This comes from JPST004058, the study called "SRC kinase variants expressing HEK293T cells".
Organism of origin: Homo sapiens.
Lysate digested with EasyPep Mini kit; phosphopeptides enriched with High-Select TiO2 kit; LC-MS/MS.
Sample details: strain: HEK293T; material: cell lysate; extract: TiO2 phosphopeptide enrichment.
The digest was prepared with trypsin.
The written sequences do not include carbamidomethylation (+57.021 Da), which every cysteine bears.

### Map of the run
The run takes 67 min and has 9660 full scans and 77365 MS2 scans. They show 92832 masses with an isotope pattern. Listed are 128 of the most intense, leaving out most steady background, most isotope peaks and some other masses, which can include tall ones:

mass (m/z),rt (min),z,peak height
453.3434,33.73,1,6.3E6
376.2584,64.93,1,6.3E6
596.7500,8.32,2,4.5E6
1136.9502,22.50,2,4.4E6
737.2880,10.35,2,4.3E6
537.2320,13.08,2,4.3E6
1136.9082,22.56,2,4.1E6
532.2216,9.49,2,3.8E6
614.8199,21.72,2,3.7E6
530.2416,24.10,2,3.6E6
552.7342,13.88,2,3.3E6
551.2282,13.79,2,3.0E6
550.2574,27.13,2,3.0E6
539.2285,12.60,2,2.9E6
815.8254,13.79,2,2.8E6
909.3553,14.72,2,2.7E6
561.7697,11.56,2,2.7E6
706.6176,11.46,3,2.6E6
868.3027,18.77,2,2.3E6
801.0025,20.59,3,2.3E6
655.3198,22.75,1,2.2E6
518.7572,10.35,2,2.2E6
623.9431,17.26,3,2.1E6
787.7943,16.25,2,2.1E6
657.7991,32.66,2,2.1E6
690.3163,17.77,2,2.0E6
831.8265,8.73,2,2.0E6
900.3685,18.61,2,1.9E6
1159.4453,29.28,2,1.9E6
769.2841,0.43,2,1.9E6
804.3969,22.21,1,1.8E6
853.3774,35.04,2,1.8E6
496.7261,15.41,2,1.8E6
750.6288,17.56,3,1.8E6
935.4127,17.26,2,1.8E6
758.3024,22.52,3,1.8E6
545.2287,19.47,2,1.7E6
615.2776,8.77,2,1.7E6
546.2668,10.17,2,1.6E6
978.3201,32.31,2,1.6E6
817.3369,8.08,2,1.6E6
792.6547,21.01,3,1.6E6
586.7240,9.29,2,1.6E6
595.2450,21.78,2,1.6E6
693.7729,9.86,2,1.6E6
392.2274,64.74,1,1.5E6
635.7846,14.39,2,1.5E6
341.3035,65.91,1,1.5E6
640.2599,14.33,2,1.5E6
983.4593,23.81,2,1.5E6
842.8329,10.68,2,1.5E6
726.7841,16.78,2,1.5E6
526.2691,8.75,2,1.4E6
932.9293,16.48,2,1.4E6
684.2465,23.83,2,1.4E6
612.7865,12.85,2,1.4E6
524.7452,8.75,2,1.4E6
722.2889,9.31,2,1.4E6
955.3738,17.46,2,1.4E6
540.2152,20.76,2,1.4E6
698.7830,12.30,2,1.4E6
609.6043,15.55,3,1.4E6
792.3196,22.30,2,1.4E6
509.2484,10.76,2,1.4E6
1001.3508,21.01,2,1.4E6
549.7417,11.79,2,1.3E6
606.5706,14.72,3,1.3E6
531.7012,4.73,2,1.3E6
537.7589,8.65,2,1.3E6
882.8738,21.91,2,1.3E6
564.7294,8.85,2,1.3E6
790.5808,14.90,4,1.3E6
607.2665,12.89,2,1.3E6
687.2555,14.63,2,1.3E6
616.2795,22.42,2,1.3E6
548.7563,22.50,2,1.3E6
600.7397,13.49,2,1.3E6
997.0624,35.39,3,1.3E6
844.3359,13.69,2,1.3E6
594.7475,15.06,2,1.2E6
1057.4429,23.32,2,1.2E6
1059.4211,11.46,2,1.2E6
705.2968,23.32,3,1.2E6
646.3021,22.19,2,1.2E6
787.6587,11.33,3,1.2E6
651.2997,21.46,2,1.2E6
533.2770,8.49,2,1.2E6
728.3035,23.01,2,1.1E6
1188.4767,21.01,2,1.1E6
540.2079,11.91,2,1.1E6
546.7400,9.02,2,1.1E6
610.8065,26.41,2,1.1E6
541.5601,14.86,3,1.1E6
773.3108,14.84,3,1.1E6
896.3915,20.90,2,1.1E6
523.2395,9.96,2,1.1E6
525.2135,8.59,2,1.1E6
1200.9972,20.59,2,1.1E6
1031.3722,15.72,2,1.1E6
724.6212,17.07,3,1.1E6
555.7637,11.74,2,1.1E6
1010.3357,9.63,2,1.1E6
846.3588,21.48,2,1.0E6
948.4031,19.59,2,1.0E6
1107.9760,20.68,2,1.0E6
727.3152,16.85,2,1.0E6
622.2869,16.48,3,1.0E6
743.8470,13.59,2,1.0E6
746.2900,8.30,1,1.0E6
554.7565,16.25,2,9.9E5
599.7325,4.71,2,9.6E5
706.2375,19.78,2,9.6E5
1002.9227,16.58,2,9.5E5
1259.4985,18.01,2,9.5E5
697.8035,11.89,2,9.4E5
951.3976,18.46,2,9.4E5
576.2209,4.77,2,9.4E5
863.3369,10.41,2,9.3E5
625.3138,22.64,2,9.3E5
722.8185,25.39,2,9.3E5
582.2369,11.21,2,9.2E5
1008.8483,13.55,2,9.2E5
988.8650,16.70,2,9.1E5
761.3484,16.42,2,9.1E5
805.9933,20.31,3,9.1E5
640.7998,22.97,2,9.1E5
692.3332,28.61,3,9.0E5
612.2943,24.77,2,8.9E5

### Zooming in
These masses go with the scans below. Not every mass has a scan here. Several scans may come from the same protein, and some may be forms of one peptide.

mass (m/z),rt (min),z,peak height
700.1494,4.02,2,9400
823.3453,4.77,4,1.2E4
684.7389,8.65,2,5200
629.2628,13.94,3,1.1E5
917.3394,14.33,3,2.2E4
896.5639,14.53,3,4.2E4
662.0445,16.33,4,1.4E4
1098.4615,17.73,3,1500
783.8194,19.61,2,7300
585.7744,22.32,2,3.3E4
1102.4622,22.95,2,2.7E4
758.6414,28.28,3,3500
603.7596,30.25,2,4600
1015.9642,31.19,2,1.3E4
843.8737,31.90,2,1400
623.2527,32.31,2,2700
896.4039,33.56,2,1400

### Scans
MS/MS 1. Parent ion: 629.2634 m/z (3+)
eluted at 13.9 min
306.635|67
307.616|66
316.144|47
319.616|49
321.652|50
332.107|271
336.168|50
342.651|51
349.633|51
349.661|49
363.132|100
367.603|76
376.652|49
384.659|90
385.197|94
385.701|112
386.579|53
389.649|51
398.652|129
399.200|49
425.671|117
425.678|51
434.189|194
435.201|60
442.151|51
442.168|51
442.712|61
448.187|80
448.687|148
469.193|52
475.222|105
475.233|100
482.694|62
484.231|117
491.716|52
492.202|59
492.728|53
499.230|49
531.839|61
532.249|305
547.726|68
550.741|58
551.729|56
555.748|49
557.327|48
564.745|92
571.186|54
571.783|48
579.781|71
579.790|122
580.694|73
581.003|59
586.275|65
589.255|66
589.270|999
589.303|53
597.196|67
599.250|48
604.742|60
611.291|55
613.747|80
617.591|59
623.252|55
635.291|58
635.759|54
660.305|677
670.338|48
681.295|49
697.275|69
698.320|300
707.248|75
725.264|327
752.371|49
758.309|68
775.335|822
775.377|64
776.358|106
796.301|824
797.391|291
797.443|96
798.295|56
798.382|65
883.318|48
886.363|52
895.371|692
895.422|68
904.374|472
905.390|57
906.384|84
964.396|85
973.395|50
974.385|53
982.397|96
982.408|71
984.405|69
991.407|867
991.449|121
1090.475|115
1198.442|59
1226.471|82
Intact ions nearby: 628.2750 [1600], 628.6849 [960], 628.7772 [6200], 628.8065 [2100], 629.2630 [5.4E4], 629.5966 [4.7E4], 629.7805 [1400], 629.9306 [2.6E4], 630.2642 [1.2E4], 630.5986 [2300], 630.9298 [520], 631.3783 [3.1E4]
Assigned peaks: y6 589.27, y10 991.41, b7 796.30, y8 775.34, b8 895.37, y7 660.31, y9 904.37, b6 725.26, y5 532.25, b7-H3PO4 698.32, b8-H3PO4 797.39, int(SED) 332.11, b7++ 398.65, y11 1090.48, y4 475.22, b6++ 363.13, b9 982.40, b11-H3PO4++ 564.75, b9-H2O 964.40, b11 1226.47, b8++ 448.19, b11++ 613.75, b6-H2O 707.25, b14-H2O++ 697.28, y8-NH3 758.31, b5 597.20, b9-H2O++ 482.69, b9-H3PO4++ 442.71, b11-H2O++ 604.74, precursor-H2O+++ 623.25, y10-NH3 974.39, y9-H2O 886.36, b7-H2O++ 389.65, y7-H2O++ 321.65, y10-H2O 973.40, b8-H3PO4++ 399.20, b5-H3PO4 499.23, b7-H3PO4++ 349.66
Candidate sequences:
#1 SDS[+79.9663]RAQAVSEDAGGNEGR (confidence 65%)
#2 S[+79.9663]DSRAQAVSEDAGGNEGR (confidence 35%)
Too few site-determining ions to place the modification firmly.
Protein: Eukaryotic translation initiation factor 3 subunit B (EIF3B, P55884)

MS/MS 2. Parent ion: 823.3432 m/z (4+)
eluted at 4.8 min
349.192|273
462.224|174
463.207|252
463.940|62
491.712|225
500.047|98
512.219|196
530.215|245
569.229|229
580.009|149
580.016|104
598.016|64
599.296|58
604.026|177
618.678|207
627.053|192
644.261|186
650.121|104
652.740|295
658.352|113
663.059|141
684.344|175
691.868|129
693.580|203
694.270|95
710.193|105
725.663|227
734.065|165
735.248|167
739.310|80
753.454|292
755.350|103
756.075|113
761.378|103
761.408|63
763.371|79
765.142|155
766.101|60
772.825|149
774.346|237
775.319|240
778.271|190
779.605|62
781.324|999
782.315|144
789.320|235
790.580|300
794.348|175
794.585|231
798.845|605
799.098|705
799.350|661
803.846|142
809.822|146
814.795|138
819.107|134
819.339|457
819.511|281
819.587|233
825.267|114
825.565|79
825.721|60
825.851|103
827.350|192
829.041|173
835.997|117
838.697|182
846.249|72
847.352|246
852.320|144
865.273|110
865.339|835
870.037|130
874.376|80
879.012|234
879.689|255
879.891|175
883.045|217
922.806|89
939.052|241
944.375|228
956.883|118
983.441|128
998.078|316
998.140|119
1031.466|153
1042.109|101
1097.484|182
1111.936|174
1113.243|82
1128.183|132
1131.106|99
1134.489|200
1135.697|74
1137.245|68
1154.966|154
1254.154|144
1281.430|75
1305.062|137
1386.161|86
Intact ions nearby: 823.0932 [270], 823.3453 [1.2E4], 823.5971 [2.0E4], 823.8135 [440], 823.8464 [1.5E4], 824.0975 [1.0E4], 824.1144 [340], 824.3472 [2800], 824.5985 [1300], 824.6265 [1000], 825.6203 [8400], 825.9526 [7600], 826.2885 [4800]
Assigned peaks: b9 781.32, precursor-H3PO4++++ M+1 799.10, precursor-H3PO4++++ M+2 799.35, precursor-H3PO4++++ 798.85, b15++ 652.74, y11++ 463.21, b6 530.22, b28+++ 789.32, b31+++ 879.01, y38++++ 794.59, b7-H2O 569.23, y12++ 491.71, y31+++ 883.05, b28-H3PO4++ 1134.49, b6-H2O 512.22, b8 644.26, y6 462.22, b27++ 1154.97, y19-H2O++ 772.83, y7 599.30
Candidate sequences:
#1 DGQGTAGGHGS[+79.9663]GGGQRPGGGHGSGGGQGPGDGHGSGGGK (confidence 50%)
Protein: Insulin receptor substrate 4 (IRS4, O14654), if the peptide is right

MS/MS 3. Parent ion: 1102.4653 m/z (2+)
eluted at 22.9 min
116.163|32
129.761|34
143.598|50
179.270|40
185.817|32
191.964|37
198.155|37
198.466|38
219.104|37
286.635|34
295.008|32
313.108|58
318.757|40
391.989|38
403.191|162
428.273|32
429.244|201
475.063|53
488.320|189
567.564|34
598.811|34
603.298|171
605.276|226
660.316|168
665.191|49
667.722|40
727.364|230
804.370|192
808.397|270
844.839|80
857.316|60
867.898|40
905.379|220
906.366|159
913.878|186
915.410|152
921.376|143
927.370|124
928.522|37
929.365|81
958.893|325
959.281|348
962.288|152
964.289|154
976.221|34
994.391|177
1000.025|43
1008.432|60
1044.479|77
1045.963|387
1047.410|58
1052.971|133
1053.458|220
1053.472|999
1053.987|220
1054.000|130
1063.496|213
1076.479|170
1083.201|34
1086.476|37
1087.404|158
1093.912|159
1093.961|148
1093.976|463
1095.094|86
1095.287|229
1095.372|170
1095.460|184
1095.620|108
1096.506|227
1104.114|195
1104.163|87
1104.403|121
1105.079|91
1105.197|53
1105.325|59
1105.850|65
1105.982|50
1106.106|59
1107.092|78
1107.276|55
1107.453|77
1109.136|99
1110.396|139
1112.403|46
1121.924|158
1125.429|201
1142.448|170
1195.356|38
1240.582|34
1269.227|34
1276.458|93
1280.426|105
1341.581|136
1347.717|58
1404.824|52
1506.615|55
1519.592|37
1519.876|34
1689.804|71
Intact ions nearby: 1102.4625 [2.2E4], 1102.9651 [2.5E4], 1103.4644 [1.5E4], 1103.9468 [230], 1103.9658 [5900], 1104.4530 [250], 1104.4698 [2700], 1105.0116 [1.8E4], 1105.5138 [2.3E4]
Assigned peaks: precursor-H3PO4++ 1053.47, y19++ 958.89, y4 429.24, b12-NH3 1125.43, b9 804.37, b6 603.30, b12 1142.45, b7 660.32, y9 915.41, precursor-NH3++ 1093.96, y17++ 844.84, b12-H3PO4 1044.48, b16-H3PO4 1506.62
Candidate sequences:
#1 LSSEVSGSGS[+79.9663]GNFGEEGNPQGK (confidence 60%)
#2 LSSEVSGS[+79.9663]GSGNFGEEGNPQGK (confidence 25%)
Too few site-determining ions to place the modification firmly.
Protein: Insulin receptor substrate 4 (IRS4, O14654)

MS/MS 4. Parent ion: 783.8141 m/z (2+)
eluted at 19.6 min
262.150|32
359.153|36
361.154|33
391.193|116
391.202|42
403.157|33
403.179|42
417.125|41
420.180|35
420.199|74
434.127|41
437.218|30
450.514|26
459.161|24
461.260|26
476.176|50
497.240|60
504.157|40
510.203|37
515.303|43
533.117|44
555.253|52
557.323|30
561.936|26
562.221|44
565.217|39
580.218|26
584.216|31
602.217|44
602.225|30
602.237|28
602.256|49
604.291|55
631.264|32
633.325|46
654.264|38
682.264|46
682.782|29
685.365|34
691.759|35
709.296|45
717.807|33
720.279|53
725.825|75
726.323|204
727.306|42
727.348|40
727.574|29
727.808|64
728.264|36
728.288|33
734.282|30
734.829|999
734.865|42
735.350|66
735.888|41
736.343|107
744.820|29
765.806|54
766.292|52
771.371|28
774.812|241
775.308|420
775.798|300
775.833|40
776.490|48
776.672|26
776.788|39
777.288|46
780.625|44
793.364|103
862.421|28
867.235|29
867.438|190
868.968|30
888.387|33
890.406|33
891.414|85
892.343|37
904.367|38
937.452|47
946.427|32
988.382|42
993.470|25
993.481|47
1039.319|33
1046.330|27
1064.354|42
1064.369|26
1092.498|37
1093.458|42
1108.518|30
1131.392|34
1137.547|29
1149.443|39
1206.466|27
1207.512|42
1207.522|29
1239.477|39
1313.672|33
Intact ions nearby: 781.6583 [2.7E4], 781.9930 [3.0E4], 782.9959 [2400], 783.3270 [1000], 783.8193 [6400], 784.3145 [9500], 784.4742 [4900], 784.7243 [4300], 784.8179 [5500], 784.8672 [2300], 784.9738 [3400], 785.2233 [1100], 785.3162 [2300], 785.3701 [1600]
Assigned peaks: precursor-H3PO4++ 734.83, precursor-NH3++ 775.31, precursor-H2O++ 774.81, y7 867.44, y3 391.19, y9-H3PO4++ 497.24, y11-H3PO4++ 604.29, b4 476.18, y5 633.33, b11-H3PO4 1207.51, b3 361.15, y2 262.15, b6-H3PO4 602.23, y10-H3PO4 1108.52, y10 1206.47, y9-H3PO4 993.47
Candidate sequences:
#1 CTVDGS[+79.9663]PHELESR (confidence 99%)
Protein: Striatin-4 (STRN4, Q9NRL3)

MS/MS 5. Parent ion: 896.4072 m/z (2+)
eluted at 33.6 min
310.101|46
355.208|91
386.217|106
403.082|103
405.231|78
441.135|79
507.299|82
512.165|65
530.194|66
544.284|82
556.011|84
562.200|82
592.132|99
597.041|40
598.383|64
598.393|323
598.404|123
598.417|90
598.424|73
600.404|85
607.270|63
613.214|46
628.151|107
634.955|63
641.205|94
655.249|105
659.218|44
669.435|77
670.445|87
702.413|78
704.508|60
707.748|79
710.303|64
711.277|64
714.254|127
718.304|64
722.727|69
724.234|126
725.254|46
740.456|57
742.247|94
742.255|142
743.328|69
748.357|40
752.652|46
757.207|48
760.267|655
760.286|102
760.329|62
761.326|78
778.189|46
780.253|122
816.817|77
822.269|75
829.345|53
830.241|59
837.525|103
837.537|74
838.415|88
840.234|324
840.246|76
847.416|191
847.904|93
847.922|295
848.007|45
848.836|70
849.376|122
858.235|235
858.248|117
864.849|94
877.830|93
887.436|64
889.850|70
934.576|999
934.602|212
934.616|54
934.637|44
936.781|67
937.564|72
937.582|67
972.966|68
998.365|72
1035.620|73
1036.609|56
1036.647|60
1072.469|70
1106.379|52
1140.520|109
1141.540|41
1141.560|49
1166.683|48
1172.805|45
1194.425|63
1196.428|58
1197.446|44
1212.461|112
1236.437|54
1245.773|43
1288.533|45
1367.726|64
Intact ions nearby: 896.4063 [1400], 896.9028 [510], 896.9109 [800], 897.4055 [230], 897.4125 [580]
Assigned peaks: y9 934.58, b7-H3PO4 760.27, b7-H2O 840.23, y5 598.39, precursor-H3PO4++ M+1 847.92, b7 858.24, precursor-H3PO4++ 847.42, b5 628.15, y8 837.53, y6 669.44, y10 1035.62, b11 1194.43, y7 740.46, b6 757.21, b6-H3PO4 659.22
Candidate sequences:
#1 ESES[+79.9663]DETPPAAPQLIK (confidence 55%)
#2 ES[+79.9663]ESDETPPAAPQLIK (confidence 35%)
Too few site-determining ions to place the modification firmly.
Protein: H/ACA ribonucleoprotein complex subunit DKC1 (DKC1, O60832)

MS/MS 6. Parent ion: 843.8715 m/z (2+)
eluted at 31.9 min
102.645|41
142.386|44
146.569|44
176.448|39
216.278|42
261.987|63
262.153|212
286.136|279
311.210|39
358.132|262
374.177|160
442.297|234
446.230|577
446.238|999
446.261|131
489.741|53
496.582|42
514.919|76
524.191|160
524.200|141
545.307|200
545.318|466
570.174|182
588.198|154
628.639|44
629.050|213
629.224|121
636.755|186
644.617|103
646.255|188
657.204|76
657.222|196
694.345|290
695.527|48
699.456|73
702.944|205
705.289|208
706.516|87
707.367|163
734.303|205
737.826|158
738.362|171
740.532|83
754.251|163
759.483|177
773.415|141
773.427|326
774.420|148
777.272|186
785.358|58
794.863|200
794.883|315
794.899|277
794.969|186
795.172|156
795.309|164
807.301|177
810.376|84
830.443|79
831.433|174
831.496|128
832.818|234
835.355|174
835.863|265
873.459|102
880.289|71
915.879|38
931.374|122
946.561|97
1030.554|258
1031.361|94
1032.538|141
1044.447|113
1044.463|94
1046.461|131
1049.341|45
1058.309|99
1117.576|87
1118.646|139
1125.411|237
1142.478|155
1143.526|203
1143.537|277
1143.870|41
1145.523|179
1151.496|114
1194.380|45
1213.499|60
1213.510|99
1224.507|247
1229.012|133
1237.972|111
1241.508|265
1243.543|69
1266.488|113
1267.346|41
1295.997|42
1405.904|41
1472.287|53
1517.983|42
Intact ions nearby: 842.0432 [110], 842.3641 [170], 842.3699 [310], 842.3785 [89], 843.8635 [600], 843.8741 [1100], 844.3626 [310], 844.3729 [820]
Assigned peaks: y4 446.24, precursor-H3PO4++ 794.88, y14-H3PO4++ 694.35, precursor-NH3++ M+1 835.86, b13 1241.51, y10 1030.55, b12-NH3 1125.41, y2 262.15, b13-H3PO4 1143.53, y5 545.31, b8-H3PO4 646.26, precursor-NH3++ 835.36, y7 773.42, b11-H3PO4 931.37, a13 1213.51, b12-H3PO4 1044.46, y11 1117.58, y8 830.44
Candidate sequences:
#1 SGGNS[+79.9663]SSSLGDIVPSSR (confidence 55%)
#2 SGGNSS[+79.9663]SSLGDIVPSSR (confidence 20%)
#3 S[+79.9663]GGNSSSSLGDIVPSSR (confidence 15%)
Too few site-determining ions to place the modification firmly.
Protein: Voltage-dependent L-type calcium channel subunit beta-2 (CACNB2, Q08289)

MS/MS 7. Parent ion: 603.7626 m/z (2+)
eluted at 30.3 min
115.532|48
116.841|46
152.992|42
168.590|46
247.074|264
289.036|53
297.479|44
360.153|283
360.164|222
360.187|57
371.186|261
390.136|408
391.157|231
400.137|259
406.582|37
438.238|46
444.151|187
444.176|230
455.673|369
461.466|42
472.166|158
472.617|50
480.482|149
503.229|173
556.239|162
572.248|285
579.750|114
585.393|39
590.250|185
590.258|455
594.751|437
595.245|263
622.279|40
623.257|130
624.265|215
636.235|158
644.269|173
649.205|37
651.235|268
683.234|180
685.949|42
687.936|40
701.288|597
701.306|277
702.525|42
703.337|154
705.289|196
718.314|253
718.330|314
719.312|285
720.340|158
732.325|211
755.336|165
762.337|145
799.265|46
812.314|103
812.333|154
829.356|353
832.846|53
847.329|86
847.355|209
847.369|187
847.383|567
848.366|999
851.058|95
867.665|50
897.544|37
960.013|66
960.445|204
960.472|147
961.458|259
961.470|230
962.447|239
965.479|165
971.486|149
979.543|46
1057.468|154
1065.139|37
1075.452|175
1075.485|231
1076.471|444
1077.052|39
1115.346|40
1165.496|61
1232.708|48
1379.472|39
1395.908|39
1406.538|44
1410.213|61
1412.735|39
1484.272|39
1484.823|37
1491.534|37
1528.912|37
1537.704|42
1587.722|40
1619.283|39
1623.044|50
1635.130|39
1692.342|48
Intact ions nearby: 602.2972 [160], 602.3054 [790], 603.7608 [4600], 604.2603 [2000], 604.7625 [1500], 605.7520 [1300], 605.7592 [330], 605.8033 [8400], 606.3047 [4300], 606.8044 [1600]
Assigned peaks: y5-NH3 701.29, y4 590.26, precursor-H2O++ 594.75, y2 390.14, y6-H2O 829.36, y4-H2O 572.25, b2 247.07, precursor-NH3++ 595.25, y5 718.31, y8 1075.49, b3 360.16, y6 847.36, y7 960.45, int(SLY[+79.9663]) 444.15, y3 503.23, y8-H2O 1057.47
Candidate sequences:
#1 MDIEQSLY[+79.9663]K (confidence 99%)
Protein: SWI/SNF-related matrix-associated actin-dependent regulator of chromatin subfamily A member 1 (SMARCA1, P28370)

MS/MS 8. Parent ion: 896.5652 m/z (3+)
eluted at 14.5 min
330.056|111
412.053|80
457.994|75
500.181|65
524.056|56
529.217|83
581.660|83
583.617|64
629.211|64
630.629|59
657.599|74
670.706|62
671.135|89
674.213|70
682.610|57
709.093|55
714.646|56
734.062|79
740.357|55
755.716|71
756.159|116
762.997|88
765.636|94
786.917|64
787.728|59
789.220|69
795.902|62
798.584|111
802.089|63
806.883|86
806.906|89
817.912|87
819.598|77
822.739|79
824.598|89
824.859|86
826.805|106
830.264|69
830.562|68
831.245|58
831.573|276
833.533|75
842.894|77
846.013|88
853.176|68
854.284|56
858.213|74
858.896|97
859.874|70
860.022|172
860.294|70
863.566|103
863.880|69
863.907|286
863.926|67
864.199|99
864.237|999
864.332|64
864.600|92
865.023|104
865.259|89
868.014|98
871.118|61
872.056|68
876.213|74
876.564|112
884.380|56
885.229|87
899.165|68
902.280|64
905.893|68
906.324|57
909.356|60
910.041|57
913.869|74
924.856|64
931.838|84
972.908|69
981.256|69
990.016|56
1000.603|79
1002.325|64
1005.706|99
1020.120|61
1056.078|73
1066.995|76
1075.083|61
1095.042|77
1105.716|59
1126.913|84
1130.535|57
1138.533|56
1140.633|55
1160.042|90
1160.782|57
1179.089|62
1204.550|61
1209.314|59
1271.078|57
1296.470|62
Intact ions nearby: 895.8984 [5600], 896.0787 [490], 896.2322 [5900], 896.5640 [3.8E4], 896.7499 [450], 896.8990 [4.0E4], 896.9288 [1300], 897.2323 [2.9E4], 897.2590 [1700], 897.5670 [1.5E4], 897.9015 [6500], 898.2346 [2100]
Assigned peaks: -
Candidate sequences: no peptide assigned

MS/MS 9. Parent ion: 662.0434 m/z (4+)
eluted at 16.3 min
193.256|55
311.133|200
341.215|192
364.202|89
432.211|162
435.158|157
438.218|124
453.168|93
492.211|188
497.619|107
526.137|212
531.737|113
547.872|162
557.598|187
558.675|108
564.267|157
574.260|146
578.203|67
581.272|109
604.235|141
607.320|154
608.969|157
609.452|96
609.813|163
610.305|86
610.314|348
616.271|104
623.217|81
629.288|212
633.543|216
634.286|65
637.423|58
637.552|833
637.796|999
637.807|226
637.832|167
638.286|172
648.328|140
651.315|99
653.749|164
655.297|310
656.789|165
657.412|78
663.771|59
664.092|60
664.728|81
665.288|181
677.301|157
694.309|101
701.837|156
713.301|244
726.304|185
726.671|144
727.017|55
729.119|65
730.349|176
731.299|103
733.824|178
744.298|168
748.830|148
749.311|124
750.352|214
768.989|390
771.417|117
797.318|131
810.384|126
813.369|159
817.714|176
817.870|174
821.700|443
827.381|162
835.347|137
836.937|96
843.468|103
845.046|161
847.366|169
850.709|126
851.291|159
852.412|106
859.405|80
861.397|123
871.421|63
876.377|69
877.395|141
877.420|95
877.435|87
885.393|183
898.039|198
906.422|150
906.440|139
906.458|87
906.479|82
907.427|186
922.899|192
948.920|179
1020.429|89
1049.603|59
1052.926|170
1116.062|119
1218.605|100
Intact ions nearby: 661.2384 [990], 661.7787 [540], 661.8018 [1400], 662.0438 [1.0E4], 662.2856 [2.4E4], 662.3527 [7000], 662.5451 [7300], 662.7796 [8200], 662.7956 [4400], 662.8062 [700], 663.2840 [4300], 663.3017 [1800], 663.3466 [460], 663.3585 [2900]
Assigned peaks: precursor-H3PO4++++ 637.55, b23+++ 768.99, y13-NH3++ 713.30, precursor-H3PO4++++ M+1 637.81, y3 341.22, b15-H3PO4++ 665.29, y18++ 948.92, y11++ 609.81, y5 607.32, b9 877.40, y8 906.44, b17-H2O++ 797.32, b8 749.31, b8-H2O 731.30, y11 1218.61, b9-H2O 859.41, y17-NH3++ 876.38
Candidate sequences:
#1 PSGEGSFSKPGDGGS[+79.9663]PSKPSDHEPPK (confidence 30%)
Protein: Insulin receptor substrate 4 (IRS4, O14654), if the peptide is right

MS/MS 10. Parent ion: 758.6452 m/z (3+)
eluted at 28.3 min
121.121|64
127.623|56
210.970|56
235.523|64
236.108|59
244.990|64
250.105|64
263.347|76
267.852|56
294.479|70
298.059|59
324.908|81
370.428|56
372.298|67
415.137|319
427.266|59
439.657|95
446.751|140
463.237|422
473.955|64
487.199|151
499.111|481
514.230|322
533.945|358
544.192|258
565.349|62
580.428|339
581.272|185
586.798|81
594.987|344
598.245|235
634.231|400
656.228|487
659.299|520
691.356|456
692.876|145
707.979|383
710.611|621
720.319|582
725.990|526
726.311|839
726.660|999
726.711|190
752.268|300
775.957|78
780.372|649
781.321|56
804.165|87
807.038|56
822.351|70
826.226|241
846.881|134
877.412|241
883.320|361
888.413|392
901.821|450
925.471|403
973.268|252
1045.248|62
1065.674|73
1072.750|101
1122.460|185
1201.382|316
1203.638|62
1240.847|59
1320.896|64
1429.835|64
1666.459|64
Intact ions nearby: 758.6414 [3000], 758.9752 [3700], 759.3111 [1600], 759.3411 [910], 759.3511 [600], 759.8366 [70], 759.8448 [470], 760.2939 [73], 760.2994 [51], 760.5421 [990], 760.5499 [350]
Assigned peaks: y13++ 780.37, precursor-H3PO4+++ 725.99, b4 499.11, y5 691.36, y3 463.24, y15++ 888.41, b10 1201.38, b8 973.27, b7-H2O 826.23, y7 877.41
Candidate sequences:
#1 S[+79.9663]DSESEEEDLPVGEEVCKR (confidence 80%)
#2 SDS[+79.9663]ESEEEDLPVGEEVCKR (confidence 10%)
Too few site-determining ions to place the modification firmly.
Protein: Insulin receptor substrate 4 (IRS4, O14654)

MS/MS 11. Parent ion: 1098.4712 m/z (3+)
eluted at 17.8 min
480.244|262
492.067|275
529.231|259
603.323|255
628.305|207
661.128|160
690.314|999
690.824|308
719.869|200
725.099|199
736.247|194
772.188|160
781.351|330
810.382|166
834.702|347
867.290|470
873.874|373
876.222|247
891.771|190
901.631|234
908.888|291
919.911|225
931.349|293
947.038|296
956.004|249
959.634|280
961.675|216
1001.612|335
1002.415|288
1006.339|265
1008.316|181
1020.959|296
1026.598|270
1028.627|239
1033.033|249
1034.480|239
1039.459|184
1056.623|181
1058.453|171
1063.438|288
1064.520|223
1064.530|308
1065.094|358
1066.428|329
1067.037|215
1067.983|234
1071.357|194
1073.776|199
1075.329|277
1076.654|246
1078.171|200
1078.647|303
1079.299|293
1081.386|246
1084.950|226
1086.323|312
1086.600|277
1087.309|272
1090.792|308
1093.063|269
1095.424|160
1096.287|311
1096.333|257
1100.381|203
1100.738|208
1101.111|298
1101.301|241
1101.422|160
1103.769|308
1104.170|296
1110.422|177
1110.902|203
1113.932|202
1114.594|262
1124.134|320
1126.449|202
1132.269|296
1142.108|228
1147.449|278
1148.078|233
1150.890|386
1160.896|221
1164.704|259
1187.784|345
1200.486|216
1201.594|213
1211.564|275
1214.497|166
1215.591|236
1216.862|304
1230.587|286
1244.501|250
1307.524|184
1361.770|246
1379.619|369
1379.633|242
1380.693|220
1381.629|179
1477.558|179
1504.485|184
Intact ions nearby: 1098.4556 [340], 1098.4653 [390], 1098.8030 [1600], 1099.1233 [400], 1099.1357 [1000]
Assigned peaks: y10 1064.53, y9-H2O++ 480.24, y11 1201.59, y25++ 1381.63
Candidate sequences:
#1 EEN[+0.9840]TGNEEVEDGTEETLSQHSDGIVEYGPK (confidence 35%)
#2 EENTGNEEVEDGTEETLSQHSDGIVEYGPK with an M+1 precursor (confidence 15%)
#3 LFCETCDM[+15.9949]LTCHSCLVVEHKEHRCR (confidence 15%)
#4 EENTGN[+0.9840]EEVEDGTEETLSQHSDGIVEYGPK (confidence 10%)
Protein: Centrosomal protein of 95 kDa (CEP95, Q96GE4), if the peptide is right

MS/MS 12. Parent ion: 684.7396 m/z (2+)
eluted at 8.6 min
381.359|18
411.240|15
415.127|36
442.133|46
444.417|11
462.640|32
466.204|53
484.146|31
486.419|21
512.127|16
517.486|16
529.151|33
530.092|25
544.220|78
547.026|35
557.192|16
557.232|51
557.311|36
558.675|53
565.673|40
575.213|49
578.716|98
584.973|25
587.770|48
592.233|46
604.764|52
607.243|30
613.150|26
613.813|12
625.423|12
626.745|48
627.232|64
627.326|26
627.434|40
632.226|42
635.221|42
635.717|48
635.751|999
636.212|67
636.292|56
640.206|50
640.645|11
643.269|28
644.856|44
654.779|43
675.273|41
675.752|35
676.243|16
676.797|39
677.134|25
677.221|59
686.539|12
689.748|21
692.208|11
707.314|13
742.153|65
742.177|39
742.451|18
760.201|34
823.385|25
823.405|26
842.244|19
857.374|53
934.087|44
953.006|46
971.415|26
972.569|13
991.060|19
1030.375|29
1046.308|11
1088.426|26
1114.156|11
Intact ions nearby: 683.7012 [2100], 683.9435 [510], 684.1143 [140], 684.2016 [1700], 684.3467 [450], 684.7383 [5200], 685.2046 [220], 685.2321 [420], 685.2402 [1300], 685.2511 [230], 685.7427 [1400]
Assigned peaks: precursor-H3PO4++ 635.75, b6 742.15, y10++ 627.23, y7 857.37, b5-H3PO4 529.15, y5 627.33, y8 971.42, y3 411.24
Candidate sequences:
#1 DS[+79.9663]DNDDDTHVR (confidence 55%)
Protein: Insulin receptor substrate 4 (IRS4, O14654), if the peptide is right

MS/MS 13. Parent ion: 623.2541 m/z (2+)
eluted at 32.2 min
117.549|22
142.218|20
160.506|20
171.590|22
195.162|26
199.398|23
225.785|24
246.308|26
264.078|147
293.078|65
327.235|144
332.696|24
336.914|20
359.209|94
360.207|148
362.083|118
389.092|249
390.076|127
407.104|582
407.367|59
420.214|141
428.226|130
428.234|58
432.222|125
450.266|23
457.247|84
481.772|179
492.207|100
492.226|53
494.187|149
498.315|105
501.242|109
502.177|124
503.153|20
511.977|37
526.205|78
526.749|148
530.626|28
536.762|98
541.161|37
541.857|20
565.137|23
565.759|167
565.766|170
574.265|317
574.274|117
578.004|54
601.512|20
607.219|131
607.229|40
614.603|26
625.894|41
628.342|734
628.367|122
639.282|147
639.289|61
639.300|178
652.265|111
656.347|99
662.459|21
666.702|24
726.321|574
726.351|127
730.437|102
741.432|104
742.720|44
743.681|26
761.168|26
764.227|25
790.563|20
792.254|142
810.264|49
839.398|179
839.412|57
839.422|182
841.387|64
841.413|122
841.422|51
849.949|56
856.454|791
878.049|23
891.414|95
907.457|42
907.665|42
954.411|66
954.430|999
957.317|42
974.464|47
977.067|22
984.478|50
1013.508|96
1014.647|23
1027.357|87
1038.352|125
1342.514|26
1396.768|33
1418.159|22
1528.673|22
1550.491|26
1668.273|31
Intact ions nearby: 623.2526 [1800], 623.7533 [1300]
Assigned peaks: y8 954.43, y8-H3PO4 856.45, y6-H3PO4 628.34, b3 407.10, y6 726.32, precursor-H3PO4++ 574.27, b3-H2O 389.09, y7 839.40, b5 607.22, y4-H3PO4 428.23, b4-H2O 502.18, y7-H3PO4 741.43, y3 359.21, y4 526.21, y5 639.29
Candidate sequences:
#1 CMDISLS[+79.9663]PSR (confidence 95%)
Protein: Insulin receptor substrate 4 (IRS4, O14654)

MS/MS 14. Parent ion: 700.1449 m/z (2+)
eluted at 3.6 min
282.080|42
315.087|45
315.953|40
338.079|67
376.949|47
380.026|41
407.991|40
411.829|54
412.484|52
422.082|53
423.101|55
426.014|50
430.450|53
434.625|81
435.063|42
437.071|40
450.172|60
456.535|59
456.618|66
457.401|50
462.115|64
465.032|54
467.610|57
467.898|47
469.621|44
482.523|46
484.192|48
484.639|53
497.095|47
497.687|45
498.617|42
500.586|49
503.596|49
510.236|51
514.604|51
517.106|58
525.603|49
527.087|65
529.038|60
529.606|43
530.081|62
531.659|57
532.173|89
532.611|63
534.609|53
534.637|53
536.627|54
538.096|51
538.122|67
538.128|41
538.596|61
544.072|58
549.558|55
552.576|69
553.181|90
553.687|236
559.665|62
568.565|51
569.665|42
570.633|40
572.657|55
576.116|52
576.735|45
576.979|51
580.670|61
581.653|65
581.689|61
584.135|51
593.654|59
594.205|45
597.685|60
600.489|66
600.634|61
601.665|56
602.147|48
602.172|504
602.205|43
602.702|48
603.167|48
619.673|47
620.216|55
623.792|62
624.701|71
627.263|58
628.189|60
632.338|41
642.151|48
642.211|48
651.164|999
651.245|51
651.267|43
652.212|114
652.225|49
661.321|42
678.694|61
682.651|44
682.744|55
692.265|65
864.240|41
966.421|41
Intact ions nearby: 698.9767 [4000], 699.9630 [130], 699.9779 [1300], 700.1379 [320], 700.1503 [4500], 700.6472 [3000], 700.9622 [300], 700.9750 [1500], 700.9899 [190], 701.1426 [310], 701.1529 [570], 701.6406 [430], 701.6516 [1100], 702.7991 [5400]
Assigned peaks: -
Candidate sequences: unidentified

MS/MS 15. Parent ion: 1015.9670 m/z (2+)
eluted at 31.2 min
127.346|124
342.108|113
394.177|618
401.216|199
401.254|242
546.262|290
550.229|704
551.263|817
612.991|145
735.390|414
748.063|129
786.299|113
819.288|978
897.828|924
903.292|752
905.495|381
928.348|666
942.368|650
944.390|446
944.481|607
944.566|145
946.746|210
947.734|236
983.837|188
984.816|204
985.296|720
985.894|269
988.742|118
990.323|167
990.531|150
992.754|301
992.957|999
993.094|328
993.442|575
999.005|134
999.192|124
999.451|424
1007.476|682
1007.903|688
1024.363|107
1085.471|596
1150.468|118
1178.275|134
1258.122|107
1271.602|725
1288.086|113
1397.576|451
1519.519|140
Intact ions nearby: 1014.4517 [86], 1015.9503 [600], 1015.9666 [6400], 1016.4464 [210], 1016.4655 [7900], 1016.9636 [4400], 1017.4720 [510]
Assigned peaks: y5 551.26, b9 928.35, b12-H3PO4 1085.47, y7 735.39, y9 905.50
Candidate sequences:
#1 VTAEADSSS[+79.9663]PTGILATSESK (confidence 55%)
#2 VTAEADSS[+79.9663]SPTGILATSESK (confidence 15%)
#3 VTAEADS[+79.9663]SSPTGILATSESK (confidence 10%)
Too few site-determining ions to place the modification firmly.
Protein: Shootin-1 (SHTN1, A0MZ66)

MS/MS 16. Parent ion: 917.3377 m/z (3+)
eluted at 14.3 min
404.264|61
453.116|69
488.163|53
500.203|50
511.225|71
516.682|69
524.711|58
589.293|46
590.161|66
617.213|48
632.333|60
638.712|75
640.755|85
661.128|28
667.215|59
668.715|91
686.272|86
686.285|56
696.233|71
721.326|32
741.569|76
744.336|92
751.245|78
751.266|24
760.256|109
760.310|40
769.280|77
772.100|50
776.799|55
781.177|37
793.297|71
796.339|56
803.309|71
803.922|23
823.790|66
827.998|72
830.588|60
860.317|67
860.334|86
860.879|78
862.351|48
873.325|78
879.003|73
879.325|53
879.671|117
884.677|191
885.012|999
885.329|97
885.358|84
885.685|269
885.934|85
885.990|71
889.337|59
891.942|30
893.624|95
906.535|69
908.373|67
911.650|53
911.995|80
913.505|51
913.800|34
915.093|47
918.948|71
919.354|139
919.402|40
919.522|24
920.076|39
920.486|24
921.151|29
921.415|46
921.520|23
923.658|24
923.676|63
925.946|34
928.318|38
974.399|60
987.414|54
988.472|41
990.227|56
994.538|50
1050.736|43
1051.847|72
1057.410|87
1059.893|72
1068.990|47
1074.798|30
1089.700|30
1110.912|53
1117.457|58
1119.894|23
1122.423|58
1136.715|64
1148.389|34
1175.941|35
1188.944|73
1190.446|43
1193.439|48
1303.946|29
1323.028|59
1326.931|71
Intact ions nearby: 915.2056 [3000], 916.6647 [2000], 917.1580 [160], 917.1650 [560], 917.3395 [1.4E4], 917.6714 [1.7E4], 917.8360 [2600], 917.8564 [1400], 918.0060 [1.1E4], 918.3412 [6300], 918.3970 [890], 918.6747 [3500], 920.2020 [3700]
Assigned peaks: precursor-H3PO4+++ 884.68, y12++ 760.26, y5 686.27, y12-H2O++ 751.25, y19++ 1188.94, y17++ 1059.89, b14++ 860.32, b7 889.34, b9 1117.46, y9-H3PO4++ 524.71, precursor-NH3+++ 911.65, b6 760.31
Candidate sequences:
#1 DEEEEKEVENEDEDDDDS[+79.9663]DKEK (confidence 90%)
Protein: BRCA2 and CDKN1A-interacting protein (BCCIP, Q9P287)

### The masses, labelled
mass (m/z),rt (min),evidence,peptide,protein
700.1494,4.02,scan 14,unlabelled,-
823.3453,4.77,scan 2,DGQGTAGGHGS[+79.9663]GGGQRPGGGHGSGGGQGPGDGHGSGGGK (uncertain),"IRS4, if the peptide is right"
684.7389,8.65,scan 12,DS[+79.9663]DNDDDTHVR (uncertain),"IRS4, if the peptide is right"
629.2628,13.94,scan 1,SDS[+79.9663]RAQAVSEDAGGNEGR (site uncertain),EIF3B
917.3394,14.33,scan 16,DEEEEKEVENEDEDDDDS[+79.9663]DKEK,BCCIP
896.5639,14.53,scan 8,unlabelled,-
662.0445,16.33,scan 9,PSGEGSFSKPGDGGS[+79.9663]PSKPSDHEPPK (only a guess),"IRS4, if the peptide is right"
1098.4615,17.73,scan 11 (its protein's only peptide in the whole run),EEN[+0.9840]TGNEEVEDGTEETLSQHSDGIVEYGPK (only a guess),"CEP95, if the peptide is right (rests on one peptide)"
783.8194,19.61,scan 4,CTVDGS[+79.9663]PHELESR,STRN4
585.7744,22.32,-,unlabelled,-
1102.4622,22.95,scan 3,LSSEVSGSGS[+79.9663]GNFGEEGNPQGK (site uncertain),IRS4
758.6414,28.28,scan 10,S[+79.9663]DSESEEEDLPVGEEVCKR (site uncertain),IRS4
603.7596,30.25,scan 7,MDIEQSLY[+79.9663]K,SMARCA1
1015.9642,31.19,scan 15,VTAEADSSS[+79.9663]PTGILATSESK (site uncertain),SHTN1
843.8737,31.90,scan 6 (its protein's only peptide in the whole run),SGGNS[+79.9663]SSSLGDIVPSSR (site uncertain),CACNB2 (rests on one peptide)
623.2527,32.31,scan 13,CMDISLS[+79.9663]PSR,IRS4
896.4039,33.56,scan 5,ESES[+79.9663]DETPPAAPQLIK (site uncertain),DKC1

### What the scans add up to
- Scans 3, 10 and 13: 3 peptides of Insulin receptor substrate 4 (IRS4, O14654). These scans cover residues 64-82, 456-477 and 1055-1064 of its 1257 residues. Scans 2, 9 and 12 may belong here too.